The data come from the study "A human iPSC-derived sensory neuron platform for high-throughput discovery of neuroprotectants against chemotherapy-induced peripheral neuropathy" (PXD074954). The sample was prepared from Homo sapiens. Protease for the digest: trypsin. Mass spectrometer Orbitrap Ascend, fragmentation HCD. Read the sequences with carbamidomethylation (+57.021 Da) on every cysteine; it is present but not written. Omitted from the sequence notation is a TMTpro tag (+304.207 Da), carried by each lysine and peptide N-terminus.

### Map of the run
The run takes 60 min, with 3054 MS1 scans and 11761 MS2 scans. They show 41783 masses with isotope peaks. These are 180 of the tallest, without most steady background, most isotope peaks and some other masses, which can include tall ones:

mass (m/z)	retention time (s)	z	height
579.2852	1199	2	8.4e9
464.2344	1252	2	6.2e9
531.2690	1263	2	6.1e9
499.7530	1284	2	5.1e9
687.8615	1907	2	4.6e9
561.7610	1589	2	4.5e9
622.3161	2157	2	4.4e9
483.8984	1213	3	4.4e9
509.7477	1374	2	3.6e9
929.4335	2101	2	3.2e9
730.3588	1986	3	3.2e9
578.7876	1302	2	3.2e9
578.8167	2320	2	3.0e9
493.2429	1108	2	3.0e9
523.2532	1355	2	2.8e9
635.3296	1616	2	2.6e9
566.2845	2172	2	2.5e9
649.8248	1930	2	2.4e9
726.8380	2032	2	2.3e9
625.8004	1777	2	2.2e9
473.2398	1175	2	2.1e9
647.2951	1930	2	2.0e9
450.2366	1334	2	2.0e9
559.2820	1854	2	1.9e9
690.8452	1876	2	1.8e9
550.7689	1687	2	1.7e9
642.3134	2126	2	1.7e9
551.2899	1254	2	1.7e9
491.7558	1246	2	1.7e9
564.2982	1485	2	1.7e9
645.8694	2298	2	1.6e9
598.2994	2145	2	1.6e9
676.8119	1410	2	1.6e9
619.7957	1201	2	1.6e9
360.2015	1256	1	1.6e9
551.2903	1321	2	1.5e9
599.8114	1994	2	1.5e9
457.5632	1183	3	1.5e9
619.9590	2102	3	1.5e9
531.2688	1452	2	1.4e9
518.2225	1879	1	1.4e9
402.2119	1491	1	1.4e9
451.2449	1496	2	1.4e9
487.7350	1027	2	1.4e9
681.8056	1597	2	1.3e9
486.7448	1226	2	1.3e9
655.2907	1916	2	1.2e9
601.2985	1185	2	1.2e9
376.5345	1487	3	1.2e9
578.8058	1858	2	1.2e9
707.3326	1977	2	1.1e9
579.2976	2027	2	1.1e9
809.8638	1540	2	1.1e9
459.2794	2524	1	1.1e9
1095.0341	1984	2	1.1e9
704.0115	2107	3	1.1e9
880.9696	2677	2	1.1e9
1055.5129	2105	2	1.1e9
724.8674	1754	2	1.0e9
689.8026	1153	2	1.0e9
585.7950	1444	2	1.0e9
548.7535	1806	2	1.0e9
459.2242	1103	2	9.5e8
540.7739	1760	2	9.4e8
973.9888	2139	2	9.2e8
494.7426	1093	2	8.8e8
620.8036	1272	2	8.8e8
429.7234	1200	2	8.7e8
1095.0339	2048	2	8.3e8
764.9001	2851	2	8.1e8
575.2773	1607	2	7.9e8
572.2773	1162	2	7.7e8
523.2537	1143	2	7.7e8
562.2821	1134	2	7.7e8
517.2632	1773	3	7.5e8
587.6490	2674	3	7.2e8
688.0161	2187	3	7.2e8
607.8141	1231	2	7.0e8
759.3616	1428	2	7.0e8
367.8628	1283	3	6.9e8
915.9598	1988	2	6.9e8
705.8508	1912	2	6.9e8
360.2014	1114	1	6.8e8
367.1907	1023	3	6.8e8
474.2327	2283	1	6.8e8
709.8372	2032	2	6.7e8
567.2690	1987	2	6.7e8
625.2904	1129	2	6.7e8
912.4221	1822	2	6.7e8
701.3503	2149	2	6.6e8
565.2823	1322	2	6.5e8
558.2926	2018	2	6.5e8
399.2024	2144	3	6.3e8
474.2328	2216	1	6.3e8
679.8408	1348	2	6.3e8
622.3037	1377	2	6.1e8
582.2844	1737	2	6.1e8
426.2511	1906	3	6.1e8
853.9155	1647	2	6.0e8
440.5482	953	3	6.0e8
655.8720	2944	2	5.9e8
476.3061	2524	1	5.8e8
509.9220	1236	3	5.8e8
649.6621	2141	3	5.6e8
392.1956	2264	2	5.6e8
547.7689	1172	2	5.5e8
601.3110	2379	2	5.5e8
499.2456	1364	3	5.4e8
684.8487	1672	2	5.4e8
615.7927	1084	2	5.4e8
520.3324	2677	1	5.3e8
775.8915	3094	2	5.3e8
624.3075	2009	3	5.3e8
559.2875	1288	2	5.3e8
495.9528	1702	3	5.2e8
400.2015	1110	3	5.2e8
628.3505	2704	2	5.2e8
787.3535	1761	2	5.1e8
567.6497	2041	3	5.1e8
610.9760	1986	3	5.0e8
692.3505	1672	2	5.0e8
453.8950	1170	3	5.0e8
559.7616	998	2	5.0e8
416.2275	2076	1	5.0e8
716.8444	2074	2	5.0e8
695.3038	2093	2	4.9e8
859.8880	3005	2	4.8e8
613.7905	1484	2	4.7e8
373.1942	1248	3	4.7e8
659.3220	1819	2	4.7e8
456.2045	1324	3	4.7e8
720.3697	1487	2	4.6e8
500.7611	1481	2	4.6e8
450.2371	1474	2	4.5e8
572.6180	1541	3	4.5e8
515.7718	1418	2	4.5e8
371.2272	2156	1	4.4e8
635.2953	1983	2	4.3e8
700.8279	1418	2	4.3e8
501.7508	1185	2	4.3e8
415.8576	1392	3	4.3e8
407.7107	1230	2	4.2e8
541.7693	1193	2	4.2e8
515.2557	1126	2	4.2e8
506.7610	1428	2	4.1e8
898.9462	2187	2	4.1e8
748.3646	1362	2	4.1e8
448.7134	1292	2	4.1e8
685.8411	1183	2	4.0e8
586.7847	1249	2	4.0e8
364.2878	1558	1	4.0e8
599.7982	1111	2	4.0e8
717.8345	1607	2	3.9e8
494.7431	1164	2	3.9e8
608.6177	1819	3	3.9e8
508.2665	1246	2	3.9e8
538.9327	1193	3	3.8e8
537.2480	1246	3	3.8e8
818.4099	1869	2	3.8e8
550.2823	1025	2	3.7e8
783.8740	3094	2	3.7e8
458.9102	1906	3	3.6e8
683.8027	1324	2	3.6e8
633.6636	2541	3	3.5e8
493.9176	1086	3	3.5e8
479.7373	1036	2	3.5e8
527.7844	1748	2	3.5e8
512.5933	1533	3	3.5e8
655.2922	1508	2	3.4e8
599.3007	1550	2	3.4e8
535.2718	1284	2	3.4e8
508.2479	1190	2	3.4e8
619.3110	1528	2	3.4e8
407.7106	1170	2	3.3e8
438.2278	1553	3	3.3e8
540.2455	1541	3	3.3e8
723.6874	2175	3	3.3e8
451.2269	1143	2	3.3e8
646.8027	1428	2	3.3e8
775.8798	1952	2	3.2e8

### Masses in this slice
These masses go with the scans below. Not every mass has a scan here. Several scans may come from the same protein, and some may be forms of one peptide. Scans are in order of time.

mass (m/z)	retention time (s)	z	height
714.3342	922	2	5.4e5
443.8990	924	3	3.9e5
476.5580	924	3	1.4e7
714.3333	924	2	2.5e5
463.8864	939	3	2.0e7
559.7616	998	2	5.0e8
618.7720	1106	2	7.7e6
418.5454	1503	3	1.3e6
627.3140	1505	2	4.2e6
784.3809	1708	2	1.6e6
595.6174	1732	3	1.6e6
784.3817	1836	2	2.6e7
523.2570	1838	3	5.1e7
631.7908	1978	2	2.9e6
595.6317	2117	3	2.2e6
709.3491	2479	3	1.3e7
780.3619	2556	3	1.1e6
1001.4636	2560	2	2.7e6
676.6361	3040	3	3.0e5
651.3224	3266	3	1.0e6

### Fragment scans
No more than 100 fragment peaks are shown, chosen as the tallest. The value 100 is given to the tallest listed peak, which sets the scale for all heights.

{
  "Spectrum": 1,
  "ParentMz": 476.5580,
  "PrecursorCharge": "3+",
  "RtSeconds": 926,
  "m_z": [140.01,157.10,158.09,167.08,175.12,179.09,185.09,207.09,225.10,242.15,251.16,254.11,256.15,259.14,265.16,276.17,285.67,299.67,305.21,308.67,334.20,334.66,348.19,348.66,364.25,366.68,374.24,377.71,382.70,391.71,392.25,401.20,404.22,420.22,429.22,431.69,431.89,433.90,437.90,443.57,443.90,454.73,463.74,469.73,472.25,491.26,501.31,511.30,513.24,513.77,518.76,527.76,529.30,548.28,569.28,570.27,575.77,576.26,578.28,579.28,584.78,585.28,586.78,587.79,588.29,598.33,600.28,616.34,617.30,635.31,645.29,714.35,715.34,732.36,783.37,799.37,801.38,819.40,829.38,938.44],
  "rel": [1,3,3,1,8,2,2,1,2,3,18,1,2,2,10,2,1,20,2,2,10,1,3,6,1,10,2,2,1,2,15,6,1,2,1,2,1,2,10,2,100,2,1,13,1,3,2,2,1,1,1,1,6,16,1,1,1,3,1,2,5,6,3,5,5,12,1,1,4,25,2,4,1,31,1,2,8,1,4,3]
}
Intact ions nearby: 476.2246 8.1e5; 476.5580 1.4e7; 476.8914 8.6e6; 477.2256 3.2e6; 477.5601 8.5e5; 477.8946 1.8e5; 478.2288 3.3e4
Ranked matches:
  SHS[+79.9663]PSGSQTR (confidence 0.99)
Labelled peaks: 443.90 -> prec-98^3+ | 732.36 -> y7 | 635.31 -> y6 | 299.67 -> b3-98^2+ | 548.28 -> y5 | 392.25 -> b1 | 469.73 -> y9-98^2+ | 598.33 -> b3-98 | 265.16 -> b2^2+ | 366.68 -> y7^2+ | 801.38 -> y8-98 | 175.12 -> y1 | 401.20 -> y8-98^2+ | 348.66 -> b3^2+ | 529.30 -> b2 | 617.30 -> y6-18 | 714.35 -> y7-18 | 491.26 -> y4 | 938.44 -> y9-98 | 158.09 -> y1-17 | 348.19 -> b4-98^2+ | 157.10 -> internal PS-28 | 256.15 -> b2-18^2+ | 501.31 -> a2 | 185.09 -> internal PS | 511.30 -> b2-18 | 276.17 -> y2 | 391.71 -> b5-98^2+ | 431.69 -> b5-18^2+ | 420.22 -> b6-98^2+ | 305.21 -> whole tag | 259.14 -> y2-17 | 364.25 -> a1 | 167.08 -> internal PS-18 | 404.22 -> y3 | 527.76 -> b8-98^2+ | 715.34 -> y7-17 | 463.74 -> b7-98^2+

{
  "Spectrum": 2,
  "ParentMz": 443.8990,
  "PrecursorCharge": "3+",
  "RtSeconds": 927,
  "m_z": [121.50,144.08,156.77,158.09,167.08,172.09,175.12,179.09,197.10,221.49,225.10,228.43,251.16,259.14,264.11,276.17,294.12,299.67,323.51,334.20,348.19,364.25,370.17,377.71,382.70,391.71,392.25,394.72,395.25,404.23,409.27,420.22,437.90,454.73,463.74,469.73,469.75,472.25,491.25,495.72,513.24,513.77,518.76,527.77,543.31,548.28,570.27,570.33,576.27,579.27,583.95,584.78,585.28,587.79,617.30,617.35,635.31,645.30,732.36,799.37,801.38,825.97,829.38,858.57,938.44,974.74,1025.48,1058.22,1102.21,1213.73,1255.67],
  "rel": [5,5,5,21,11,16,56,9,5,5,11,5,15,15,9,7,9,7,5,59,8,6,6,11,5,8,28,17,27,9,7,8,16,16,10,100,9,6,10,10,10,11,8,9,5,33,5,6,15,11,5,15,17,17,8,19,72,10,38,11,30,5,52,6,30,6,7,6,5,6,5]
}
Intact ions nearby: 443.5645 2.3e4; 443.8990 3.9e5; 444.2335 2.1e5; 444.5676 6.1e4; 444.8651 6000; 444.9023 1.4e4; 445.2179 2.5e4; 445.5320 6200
Compared with scan 1, this peptide measures about 97.98 Da lighter. Shared peaks include that scan's b1, y1, y2, y3, y4, y5, y6 and y7. Shifted by that mass, divided by the ion's charge: scan 1's b3^2+ to 299.67.
Ranked matches:
  SHS[-18.0106]PSGSQTR (confidence 0.90)
Labelled peaks: 469.73 -> y9^2+ | 635.31 -> y6 | 175.12 -> y1 | 732.36 -> y7 | 548.28 -> y5 | 801.38 -> y8 | 938.44 -> y9 | 392.25 -> b1 | 158.09 -> y1-17 | 454.73 -> b7-18^2+ | 437.90 -> prec-18^3+ | 259.14 -> y2-17 | 167.08 -> internal S[-18.0106]P | 491.25 -> y4 | 463.74 -> b7^2+ | 527.77 -> b8^2+ | 404.23 -> y3 | 617.30 -> y6-18 | 391.71 -> b5^2+ | 348.19 -> b4^2+ | 420.22 -> b6^2+ | 518.76 -> b8-18^2+ | 276.17 -> y2 | 299.67 -> b3^2+ | 364.25 -> a1 | 570.33 -> a3 | 382.70 -> b5-18^2+

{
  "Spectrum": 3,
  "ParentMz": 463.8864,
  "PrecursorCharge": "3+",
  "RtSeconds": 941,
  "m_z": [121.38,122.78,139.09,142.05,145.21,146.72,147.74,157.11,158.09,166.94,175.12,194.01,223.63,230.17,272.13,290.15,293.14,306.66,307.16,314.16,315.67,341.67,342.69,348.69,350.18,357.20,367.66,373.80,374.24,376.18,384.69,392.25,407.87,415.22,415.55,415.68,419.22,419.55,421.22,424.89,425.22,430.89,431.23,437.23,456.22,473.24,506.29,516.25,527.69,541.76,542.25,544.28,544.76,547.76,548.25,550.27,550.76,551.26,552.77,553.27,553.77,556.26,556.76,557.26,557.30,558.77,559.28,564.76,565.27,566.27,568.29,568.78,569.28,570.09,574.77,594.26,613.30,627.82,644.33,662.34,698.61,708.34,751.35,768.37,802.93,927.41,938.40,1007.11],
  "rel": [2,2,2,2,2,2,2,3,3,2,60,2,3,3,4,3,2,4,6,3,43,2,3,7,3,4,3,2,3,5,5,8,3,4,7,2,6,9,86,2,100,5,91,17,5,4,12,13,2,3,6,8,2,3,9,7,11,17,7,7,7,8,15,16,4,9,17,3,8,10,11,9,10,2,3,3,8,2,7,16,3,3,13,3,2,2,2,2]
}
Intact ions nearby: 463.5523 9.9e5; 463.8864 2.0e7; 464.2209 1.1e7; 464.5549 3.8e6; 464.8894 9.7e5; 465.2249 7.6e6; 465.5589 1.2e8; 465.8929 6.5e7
Ranked matches:
  SNSS[+79.9663]PSRDR (confidence 0.80)
Labelled peaks: 431.23 -> prec-98^3+ | 175.12 -> y1 | 315.67 -> y5^2+ | 559.28 -> b8-98^2+ | 662.34 -> b4-98 | 516.25 -> y4-17 | 506.29 -> b2 | 550.76 -> b7^2+ | 392.25 -> b1 | 613.30 -> y5-17 | 307.16 -> y5-17^2+ | 456.22 -> internal PSRD | 306.66 -> y5-18^2+ | 272.13 -> y2-18 | 290.15 -> y2 | 223.63 -> y3^2+ | 157.11 -> y1-18 | 158.09 -> y1-17 | 350.18 -> y6-98^2+ | 541.76 -> b7-18^2+

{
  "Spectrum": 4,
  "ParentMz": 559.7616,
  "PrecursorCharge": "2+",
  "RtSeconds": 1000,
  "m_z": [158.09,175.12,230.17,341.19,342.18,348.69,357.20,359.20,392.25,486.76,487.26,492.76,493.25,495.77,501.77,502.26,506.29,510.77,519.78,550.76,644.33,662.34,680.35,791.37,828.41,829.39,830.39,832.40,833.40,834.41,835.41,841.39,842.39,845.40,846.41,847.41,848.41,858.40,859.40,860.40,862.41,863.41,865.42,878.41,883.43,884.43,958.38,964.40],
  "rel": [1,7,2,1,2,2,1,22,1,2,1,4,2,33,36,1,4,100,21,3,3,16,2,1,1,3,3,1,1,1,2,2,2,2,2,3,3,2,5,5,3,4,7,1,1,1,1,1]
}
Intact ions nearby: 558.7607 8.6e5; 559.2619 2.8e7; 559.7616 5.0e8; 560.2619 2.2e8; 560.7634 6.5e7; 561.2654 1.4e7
Ranked matches: no peptide assigned

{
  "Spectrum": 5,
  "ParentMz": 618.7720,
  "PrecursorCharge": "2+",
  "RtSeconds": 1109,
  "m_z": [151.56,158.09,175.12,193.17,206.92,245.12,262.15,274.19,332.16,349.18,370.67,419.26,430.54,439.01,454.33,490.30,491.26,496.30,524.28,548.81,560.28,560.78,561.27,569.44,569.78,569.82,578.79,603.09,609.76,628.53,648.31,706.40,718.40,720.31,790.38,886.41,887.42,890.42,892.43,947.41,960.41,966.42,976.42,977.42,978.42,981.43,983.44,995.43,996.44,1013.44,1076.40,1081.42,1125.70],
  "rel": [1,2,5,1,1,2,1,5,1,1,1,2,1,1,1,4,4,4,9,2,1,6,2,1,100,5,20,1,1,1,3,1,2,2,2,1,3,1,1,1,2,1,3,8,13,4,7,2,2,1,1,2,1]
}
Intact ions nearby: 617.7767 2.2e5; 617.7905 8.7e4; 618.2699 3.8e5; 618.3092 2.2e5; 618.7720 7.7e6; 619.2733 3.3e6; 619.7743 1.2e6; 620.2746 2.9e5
Ranked matches:
  NCS[+79.9663]AASSR (confidence 0.95)
Labelled peaks: 569.78 -> prec-98^2+ | 175.12 -> y1 | 491.26 -> y5 | 648.31 -> b3-98 | 245.12 -> y2-17 | 720.31 -> y7-98 | 419.26 -> b1 | 158.09 -> y1-17 | 790.38 -> b5-98 | 332.16 -> y3-17 | 560.28 -> y6-98 | 262.15 -> y2 | 609.76 -> prec-18^2+ | 349.18 -> y3

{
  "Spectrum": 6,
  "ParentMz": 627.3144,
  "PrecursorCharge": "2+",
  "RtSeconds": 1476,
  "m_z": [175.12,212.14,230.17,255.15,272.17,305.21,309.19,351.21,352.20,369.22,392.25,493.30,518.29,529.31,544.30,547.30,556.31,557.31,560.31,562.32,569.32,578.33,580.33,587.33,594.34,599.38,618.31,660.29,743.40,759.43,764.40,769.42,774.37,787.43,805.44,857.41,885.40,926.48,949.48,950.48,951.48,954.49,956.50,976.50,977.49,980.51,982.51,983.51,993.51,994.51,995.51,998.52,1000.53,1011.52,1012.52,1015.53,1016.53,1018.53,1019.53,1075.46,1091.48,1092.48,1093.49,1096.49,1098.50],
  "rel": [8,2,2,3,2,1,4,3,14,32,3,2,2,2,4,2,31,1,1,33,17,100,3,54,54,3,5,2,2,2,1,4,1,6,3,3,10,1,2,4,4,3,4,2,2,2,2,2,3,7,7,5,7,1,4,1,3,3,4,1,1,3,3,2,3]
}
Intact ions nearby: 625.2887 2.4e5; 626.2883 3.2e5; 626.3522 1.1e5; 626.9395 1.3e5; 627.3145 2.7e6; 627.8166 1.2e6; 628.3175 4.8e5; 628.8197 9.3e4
Ranked matches:
  STS[+79.9663]PQPPR (confidence 0.98)
Labelled peaks: 578.33 -> prec-98^2+ | 594.34 -> y5 | 562.32 -> b3-98 | 369.22 -> y3 | 352.20 -> y3-17 | 885.40 -> b5 | 175.12 -> y1 | 787.43 -> b5-98 | 618.31 -> prec-18^2+ | 392.25 -> b1 | 255.15 -> y2-17 | 857.41 -> a5 | 351.21 -> y3-18 | 272.17 -> y2 | 493.30 -> b2 | 660.29 -> b3 | 764.40 -> y7-98 | 305.21 -> whole tag

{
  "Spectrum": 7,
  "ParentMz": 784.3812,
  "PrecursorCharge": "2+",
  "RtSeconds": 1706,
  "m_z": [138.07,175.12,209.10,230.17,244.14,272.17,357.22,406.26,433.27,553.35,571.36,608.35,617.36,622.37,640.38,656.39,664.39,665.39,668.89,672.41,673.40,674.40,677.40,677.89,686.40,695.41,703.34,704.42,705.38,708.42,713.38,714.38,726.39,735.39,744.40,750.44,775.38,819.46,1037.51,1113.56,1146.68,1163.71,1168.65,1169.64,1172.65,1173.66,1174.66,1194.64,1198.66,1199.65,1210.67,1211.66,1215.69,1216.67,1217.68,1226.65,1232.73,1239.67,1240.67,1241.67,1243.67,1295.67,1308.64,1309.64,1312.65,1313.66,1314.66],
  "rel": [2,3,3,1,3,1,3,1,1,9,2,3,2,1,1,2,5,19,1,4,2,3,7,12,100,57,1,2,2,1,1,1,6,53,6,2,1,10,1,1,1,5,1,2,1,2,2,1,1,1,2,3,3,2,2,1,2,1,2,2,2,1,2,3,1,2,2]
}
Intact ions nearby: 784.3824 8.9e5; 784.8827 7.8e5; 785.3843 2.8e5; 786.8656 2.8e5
Ranked matches:
  TTSRS[+79.9663]PVLS[+79.9663]R (confidence 0.80)
  TTS[+79.9663]RSPVLS[+79.9663]R (confidence 0.10)
  TT[+79.9663]SRSPVLS[+79.9663]R (confidence 0.10)
Same sequence; the site is what is uncertain.
Labelled peaks (best match): 735.39 -> prec-98^2+ | 819.46 -> b5-98 | 553.35 -> y5-98 | 175.12 -> y1 | 244.14 -> y2-98 | 357.22 -> y3-98 | 750.44 -> b4 | 1198.66 -> a8 | 1295.67 -> b9-98 | 406.26 -> b1 | 1226.65 -> b8 | 1113.56 -> b7 | 775.38 -> prec-18^2+

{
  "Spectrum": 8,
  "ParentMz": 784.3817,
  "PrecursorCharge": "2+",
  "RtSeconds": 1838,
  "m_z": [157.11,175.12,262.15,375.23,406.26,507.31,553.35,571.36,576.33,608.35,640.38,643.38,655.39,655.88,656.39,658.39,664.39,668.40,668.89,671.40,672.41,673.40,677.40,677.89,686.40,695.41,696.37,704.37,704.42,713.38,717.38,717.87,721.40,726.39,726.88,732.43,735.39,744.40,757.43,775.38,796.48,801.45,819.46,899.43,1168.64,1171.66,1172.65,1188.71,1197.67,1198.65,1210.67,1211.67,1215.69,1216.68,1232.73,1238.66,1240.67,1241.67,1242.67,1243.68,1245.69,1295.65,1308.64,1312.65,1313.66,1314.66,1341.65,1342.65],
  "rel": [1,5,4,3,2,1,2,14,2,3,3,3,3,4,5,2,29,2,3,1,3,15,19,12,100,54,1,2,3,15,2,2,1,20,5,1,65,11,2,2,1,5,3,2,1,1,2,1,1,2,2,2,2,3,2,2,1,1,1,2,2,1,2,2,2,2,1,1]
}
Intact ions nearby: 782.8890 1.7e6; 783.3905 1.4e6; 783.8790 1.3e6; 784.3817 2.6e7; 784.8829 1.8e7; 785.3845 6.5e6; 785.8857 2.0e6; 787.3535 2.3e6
Ranked matches:
  TTS[+79.9663]RS[+79.9663]PVLSR (confidence 0.95)
Labelled peaks: 735.39 -> prec-98^2+ | 571.36 -> y5 | 175.12 -> y1 | 262.15 -> y2 | 375.23 -> y3 | 640.38 -> y6-98 | 899.43 -> b5-98 | 775.38 -> prec-18^2+ | 406.26 -> b1 | 576.33 -> b3-98 | 553.35 -> y5-18 | 796.48 -> y7-98 | 732.43 -> b4-98 | 507.31 -> b2 | 157.11 -> y1-18

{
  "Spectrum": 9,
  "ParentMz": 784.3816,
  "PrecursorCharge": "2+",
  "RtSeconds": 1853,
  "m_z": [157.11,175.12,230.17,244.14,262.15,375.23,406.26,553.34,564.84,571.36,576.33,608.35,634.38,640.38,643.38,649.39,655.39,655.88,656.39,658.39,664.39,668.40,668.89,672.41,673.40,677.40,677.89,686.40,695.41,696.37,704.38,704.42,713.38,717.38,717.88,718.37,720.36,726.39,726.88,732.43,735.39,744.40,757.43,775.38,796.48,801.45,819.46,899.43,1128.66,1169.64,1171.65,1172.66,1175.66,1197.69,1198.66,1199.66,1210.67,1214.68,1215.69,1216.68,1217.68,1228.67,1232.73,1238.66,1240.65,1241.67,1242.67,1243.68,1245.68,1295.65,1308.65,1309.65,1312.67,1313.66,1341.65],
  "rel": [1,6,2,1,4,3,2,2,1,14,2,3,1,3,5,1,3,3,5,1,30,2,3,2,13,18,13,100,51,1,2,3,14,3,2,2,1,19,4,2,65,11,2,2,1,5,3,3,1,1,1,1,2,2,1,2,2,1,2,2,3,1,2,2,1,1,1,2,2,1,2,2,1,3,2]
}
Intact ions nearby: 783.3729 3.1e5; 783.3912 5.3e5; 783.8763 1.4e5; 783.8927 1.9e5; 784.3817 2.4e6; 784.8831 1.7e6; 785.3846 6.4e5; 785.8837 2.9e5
The same precursor as scan 8 and at about the same time. The peaks in common include scan 8's b1, y1, y2, y3 and y5.
Ranked matches:
  TTS[+79.9663]RS[+79.9663]PVLSR (confidence 0.55)
  TT[+79.9663]SRS[+79.9663]PVLSR (confidence 0.30)
Same sequence; the site is what is uncertain.
Labelled peaks (best match): 735.39 -> prec-98^2+ | 571.36 -> y5 | 175.12 -> y1 | 262.15 -> y2 | 375.23 -> y3 | 899.43 -> b5-98 | 640.38 -> y6-98 | 775.38 -> prec-18^2+ | 553.34 -> y5-18 | 576.33 -> b3-98 | 732.43 -> b4-98 | 406.26 -> b1 | 244.14 -> y2-18 | 796.48 -> y7-98 | 157.11 -> y1-18

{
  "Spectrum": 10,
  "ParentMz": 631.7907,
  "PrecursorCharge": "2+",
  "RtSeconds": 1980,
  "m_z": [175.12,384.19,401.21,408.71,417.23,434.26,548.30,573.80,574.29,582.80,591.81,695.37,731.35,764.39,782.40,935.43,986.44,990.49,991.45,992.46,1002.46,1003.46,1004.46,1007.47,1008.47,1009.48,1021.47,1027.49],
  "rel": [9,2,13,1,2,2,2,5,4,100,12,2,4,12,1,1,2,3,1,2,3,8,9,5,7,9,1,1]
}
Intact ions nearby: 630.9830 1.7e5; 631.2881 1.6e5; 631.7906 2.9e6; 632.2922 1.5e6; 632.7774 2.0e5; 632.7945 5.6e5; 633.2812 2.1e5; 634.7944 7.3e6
Ranked matches:
  ENFS[+79.9663]PER (confidence 0.99)
Labelled peaks: 582.80 -> prec-98^2+ | 401.21 -> y3 | 764.39 -> b4-98 | 175.12 -> y1 | 731.35 -> y6-98 | 990.49 -> b6-98 | 434.26 -> b1 | 548.30 -> b2 | 695.37 -> b3 | 384.19 -> y3-17

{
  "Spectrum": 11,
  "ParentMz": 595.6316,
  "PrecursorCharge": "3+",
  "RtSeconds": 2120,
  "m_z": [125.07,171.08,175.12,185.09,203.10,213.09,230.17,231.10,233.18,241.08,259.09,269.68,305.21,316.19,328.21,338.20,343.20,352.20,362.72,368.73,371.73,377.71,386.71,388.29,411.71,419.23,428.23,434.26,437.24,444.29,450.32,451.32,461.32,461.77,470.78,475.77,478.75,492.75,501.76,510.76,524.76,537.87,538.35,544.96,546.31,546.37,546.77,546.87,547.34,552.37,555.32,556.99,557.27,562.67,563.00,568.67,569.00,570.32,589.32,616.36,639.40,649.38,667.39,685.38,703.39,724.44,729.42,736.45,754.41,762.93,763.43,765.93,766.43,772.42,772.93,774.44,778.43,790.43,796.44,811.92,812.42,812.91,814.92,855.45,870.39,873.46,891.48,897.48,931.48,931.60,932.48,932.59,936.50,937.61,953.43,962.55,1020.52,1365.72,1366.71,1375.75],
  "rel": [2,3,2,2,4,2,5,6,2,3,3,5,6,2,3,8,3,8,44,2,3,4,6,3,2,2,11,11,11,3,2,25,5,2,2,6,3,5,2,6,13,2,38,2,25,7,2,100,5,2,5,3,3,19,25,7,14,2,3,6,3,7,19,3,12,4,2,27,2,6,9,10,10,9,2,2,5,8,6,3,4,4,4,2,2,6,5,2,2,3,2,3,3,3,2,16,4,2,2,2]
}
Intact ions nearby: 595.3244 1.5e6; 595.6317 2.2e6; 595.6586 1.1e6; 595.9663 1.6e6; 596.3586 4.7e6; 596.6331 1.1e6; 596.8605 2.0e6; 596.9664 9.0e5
Ranked matches:
  ELS[+79.9663]SSTEESK (confidence 0.80)
  ELSS[+79.9663]STEESK (confidence 0.15)
Same sequence; the site is what is uncertain.
Labelled peaks (best match): 538.35 -> y2 | 451.32 -> y1 | 667.39 -> y3 | 703.39 -> b4-98 | 434.26 -> b1 | 790.43 -> b5-98 | 649.38 -> y3-18 | 796.44 -> y4 | 305.21 -> whole tag | 616.36 -> b3-98 | 891.48 -> b6-98 | 269.68 -> y2^2+ | 778.43 -> y4-18 | 547.34 -> b2 | 1020.52 -> b7-98 | 870.39 -> b5-18 | 897.48 -> y5

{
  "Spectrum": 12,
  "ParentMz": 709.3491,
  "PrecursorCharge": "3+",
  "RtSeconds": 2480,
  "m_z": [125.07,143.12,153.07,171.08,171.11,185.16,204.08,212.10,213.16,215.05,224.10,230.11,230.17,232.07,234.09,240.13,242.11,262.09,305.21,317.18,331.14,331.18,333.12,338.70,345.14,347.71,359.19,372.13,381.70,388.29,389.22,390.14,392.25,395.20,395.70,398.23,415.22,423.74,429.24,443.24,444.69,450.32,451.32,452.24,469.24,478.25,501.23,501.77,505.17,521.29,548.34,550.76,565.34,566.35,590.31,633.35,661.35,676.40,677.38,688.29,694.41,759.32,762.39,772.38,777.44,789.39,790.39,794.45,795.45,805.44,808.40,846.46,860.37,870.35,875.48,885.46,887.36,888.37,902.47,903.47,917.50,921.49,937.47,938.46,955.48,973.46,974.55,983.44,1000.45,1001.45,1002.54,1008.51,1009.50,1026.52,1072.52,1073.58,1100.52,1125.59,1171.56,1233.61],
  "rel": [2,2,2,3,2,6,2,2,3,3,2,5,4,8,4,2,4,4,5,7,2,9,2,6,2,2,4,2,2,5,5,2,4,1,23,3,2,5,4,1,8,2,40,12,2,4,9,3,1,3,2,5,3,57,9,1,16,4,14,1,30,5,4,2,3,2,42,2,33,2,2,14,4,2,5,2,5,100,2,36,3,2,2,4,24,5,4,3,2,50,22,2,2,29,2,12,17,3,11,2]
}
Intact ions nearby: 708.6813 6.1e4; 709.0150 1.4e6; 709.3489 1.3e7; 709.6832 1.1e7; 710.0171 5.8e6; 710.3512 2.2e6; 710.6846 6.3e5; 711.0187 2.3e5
Ranked matches:
  SES[+79.9663]AELVACTQDK (confidence 0.99)
Labelled peaks: 888.37 -> b5 | 566.35 -> y2 | 1001.45 -> b6 | 790.39 -> b5-98 | 451.32 -> y1 | 903.47 -> b6-98 | 795.45 -> y4 | 694.41 -> y3 | 1026.52 -> y6 | 955.48 -> y5 | 1002.54 -> b7-98 | 1100.52 -> b7 | 661.35 -> b4-98 | 677.38 -> y3-17 | 1073.58 -> b8-98 | 1171.56 -> b8 | 590.31 -> b3-98 | 232.07 -> internal AC | 185.16 -> internal LV-28 | 338.70 -> y3-18^2+ | 973.46 -> a6 | 305.21 -> whole tag | 759.32 -> b4 | 230.11 -> internal TQ | 389.22 -> y4-18^2+ | 860.37 -> a5 | 478.25 -> y5^2+ | 262.09 -> internal CT | 392.25 -> b1 | 938.46 -> y5-17 | 676.40 -> y3-18 | 234.09 -> internal CT-28 | 521.29 -> b2 | 777.44 -> y4-18 | 1125.59 -> y7 | 398.23 -> y4^2+ | 213.16 -> internal LV | 983.44 -> b6-18 | 345.14 -> internal TQD | 1008.51 -> y6-18 | 937.47 -> y5-18 | 469.24 -> y5-18^2+ | 1072.52 -> a7 | 204.08 -> internal AC-28 | 331.14 -> internal VAC | 1233.61 -> b9-98 | 171.11 -> internal VA | 390.14 -> internal CTQ | 212.10 -> internal TQ-18 | 1009.50 -> y6-17 | 548.34 -> y2-18 | 143.12 -> internal VA-28 | 372.13 -> internal CTQ-18 | 870.35 -> b5-18 | 347.71 -> y3^2+ | 333.12 -> internal ACT | 505.17 -> internal CTQD | 688.29 -> b3

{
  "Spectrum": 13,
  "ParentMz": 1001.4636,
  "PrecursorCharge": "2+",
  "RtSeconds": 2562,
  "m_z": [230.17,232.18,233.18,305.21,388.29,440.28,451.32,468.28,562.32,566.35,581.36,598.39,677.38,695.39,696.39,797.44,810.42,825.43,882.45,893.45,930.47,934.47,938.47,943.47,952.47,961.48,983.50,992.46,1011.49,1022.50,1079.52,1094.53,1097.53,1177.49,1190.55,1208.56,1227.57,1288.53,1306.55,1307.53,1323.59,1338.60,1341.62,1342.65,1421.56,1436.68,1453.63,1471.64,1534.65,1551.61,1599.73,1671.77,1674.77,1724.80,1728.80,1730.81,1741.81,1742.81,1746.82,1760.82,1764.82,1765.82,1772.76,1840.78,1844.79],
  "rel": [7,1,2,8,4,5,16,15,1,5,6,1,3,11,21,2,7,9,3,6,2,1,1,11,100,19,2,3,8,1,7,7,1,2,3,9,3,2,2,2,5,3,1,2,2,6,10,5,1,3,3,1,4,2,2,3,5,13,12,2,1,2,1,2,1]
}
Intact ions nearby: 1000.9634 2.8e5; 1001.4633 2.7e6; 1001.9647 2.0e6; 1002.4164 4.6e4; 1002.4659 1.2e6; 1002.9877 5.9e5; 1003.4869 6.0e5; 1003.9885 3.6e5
Ranked matches:
  YLDEGET[+79.9663]DEDK (confidence 0.99)
Labelled peaks: 952.47 -> prec-98^2+ | 696.39 -> b3 | 451.32 -> y1 | 468.28 -> b1 | 695.39 -> y3 | 1453.63 -> b10-98 | 1208.56 -> y8-98 | 825.43 -> b4 | 1011.49 -> b6 | 305.21 -> whole tag | 810.42 -> y4 | 1094.53 -> b7-98 | 1079.52 -> y7-98 | 581.36 -> b2 | 893.45 -> y5-98 | 1436.68 -> y10-98 | 440.28 -> a1 | 566.35 -> y2 | 1323.59 -> y9-98 | 1338.60 -> b9-98 | 1551.61 -> b10 | 992.46 -> prec-18^2+ | 677.38 -> y3-18 | 882.45 -> b5 | 1288.53 -> y8-18 | 1177.49 -> y7 | 1306.55 -> y8 | 1307.53 -> b8 | 983.50 -> a6 | 1421.56 -> y9 | 797.44 -> a4 | 1534.65 -> y10 | 1022.50 -> y6-98

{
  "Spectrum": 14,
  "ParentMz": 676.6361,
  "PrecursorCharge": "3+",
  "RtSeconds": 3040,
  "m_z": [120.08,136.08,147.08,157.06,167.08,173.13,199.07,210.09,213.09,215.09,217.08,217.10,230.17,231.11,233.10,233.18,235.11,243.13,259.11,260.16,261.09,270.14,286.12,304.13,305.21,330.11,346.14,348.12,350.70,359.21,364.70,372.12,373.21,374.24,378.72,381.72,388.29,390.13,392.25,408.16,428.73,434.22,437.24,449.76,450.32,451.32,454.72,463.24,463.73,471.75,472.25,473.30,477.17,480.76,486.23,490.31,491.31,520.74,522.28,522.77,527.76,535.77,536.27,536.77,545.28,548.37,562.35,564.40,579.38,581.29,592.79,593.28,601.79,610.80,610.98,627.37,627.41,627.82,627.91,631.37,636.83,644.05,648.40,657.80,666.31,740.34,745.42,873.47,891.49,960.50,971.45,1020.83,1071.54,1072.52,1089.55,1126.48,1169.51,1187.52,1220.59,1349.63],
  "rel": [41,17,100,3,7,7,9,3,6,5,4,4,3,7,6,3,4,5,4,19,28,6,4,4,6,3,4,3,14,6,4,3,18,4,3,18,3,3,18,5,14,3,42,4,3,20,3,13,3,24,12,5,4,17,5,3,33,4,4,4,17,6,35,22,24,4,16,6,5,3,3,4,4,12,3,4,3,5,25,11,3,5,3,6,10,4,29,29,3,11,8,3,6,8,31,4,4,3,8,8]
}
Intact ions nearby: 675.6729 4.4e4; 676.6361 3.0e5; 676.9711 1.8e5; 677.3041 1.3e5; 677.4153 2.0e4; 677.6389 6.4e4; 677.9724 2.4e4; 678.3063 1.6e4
Ranked matches:
  SVAS[+79.9663]NQSEMEFSSLQ (confidence 0.99)
Labelled peaks: 147.08 -> y1 | 120.08 -> imm F | 491.31 -> b2 | 1089.55 -> b8-98 | 873.47 -> b6-98 | 745.42 -> b5-98 | 260.16 -> y2 | 392.25 -> b1 | 562.35 -> b3 | 631.37 -> b4-98 | 960.50 -> b7-98 | 1349.63 -> b10-98 | 1220.59 -> b9-98 | 971.45 -> b6 | 305.21 -> whole tag | 243.13 -> y2-17 | 473.30 -> b2-18 | 408.16 -> internal MEF | 477.17 -> internal SEME | 1169.51 -> b8-18 | 581.29 -> y5 | 434.22 -> y4 | 330.11 -> internal SEM-18 | 1187.52 -> b8 | 390.13 -> internal EME | 348.12 -> internal SEM | 372.12 -> internal EME-18

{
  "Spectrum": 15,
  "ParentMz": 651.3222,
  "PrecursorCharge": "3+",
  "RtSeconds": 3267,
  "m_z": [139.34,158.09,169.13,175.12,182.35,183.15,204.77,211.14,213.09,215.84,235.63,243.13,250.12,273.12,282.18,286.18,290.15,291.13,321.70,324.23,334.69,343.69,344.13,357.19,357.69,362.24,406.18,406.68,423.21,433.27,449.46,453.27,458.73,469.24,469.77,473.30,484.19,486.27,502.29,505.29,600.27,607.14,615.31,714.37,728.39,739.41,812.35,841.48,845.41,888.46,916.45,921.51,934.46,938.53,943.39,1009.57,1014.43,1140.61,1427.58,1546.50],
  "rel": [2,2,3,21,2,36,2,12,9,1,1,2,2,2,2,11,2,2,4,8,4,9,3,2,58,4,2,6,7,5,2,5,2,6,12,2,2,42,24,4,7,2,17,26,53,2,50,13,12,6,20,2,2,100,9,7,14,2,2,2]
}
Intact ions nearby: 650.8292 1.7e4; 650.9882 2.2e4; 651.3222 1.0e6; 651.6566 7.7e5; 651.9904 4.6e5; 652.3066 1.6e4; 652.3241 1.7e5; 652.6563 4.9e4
Ranked matches:
  GAS[+79.9663]PDMAPILEPVDR (confidence 0.99)
Labelled peaks: 938.53 -> y8 | 728.39 -> y6 | 812.35 -> b5 | 486.27 -> y4 | 183.15 -> internal PI-28 | 714.37 -> b5-98 | 502.29 -> b3-98 | 175.12 -> y1 | 916.45 -> b7-98 | 615.31 -> y5 | 1014.43 -> b7 | 841.48 -> y7 | 211.14 -> internal PI | 469.77 -> y8^2+ | 845.41 -> b6-98 | 213.09 -> internal PD | 943.39 -> b6 | 324.23 -> internal PIL | 600.27 -> b3 | 1009.57 -> y9 | 469.24 -> y4-17 | 453.27 -> internal PILE | 433.27 -> b2 | 505.29 -> y9^2+ | 362.24 -> b1 | 344.13 -> internal PDM | 1140.61 -> y10 | 282.18 -> internal API | 158.09 -> y1-17 | 290.15 -> y2 | 921.51 -> y8-17 | 273.12 -> y2-17 | 243.13 -> internal LE

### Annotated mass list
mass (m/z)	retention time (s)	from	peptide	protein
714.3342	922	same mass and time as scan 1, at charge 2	SHS[+79.9663]PSGSQTR	RBBP6
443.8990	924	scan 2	SHS[-18.0106]PSGSQTR	RBBP6
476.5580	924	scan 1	SHS[+79.9663]PSGSQTR	RBBP6
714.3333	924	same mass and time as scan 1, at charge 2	SHS[+79.9663]PSGSQTR	RBBP6
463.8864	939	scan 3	SNSS[+79.9663]PSRDR (uncertain)	RBBP6, if the peptide is right
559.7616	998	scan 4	unknown	-
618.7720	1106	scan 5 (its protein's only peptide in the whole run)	NCS[+79.9663]AASSR	TNRC18 (rests on one peptide)
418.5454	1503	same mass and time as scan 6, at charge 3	STS[+79.9663]PQPPR	HIVEP2
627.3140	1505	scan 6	STS[+79.9663]PQPPR	HIVEP2
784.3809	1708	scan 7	TTSRS[+79.9663]PVLS[+79.9663]R (site uncertain)	MAP4K4
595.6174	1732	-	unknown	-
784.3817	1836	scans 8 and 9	TTS[+79.9663]RS[+79.9663]PVLSR	MAP4K4
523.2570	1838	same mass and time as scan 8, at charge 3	TTS[+79.9663]RS[+79.9663]PVLSR	MAP4K4
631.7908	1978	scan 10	ENFS[+79.9663]PER	RBBP6
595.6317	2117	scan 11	ELS[+79.9663]SSTEESK (site uncertain)	HIVEP2
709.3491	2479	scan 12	SES[+79.9663]AELVACTQDK	HIVEP2
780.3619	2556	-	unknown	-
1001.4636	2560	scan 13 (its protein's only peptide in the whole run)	YLDEGET[+79.9663]DEDK	METTL14 (rests on one peptide)
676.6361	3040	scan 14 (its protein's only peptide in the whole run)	SVAS[+79.9663]NQSEMEFSSLQ	CCAR2 (rests on one peptide)
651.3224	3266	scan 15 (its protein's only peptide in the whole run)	GAS[+79.9663]PDMAPILEPVDR	PRUNE2 (rests on one peptide)

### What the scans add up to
- Scans 1, 2 and 10: 2 peptides of E3 ubiquitin-protein ligase RBBP6 (RBBP6, Q7Z6E9). These scans cover residues 858-864 and 1703-1712 of its 1792 residues. Scan 3 may belong here too.
- Scans 6, 11 and 12: 3 peptides of Transcription factor HIVEP2 (HIVEP2, P31629). These scans cover residues 817-829, 1935-1942 and 2427-2436 of its 2446 residues.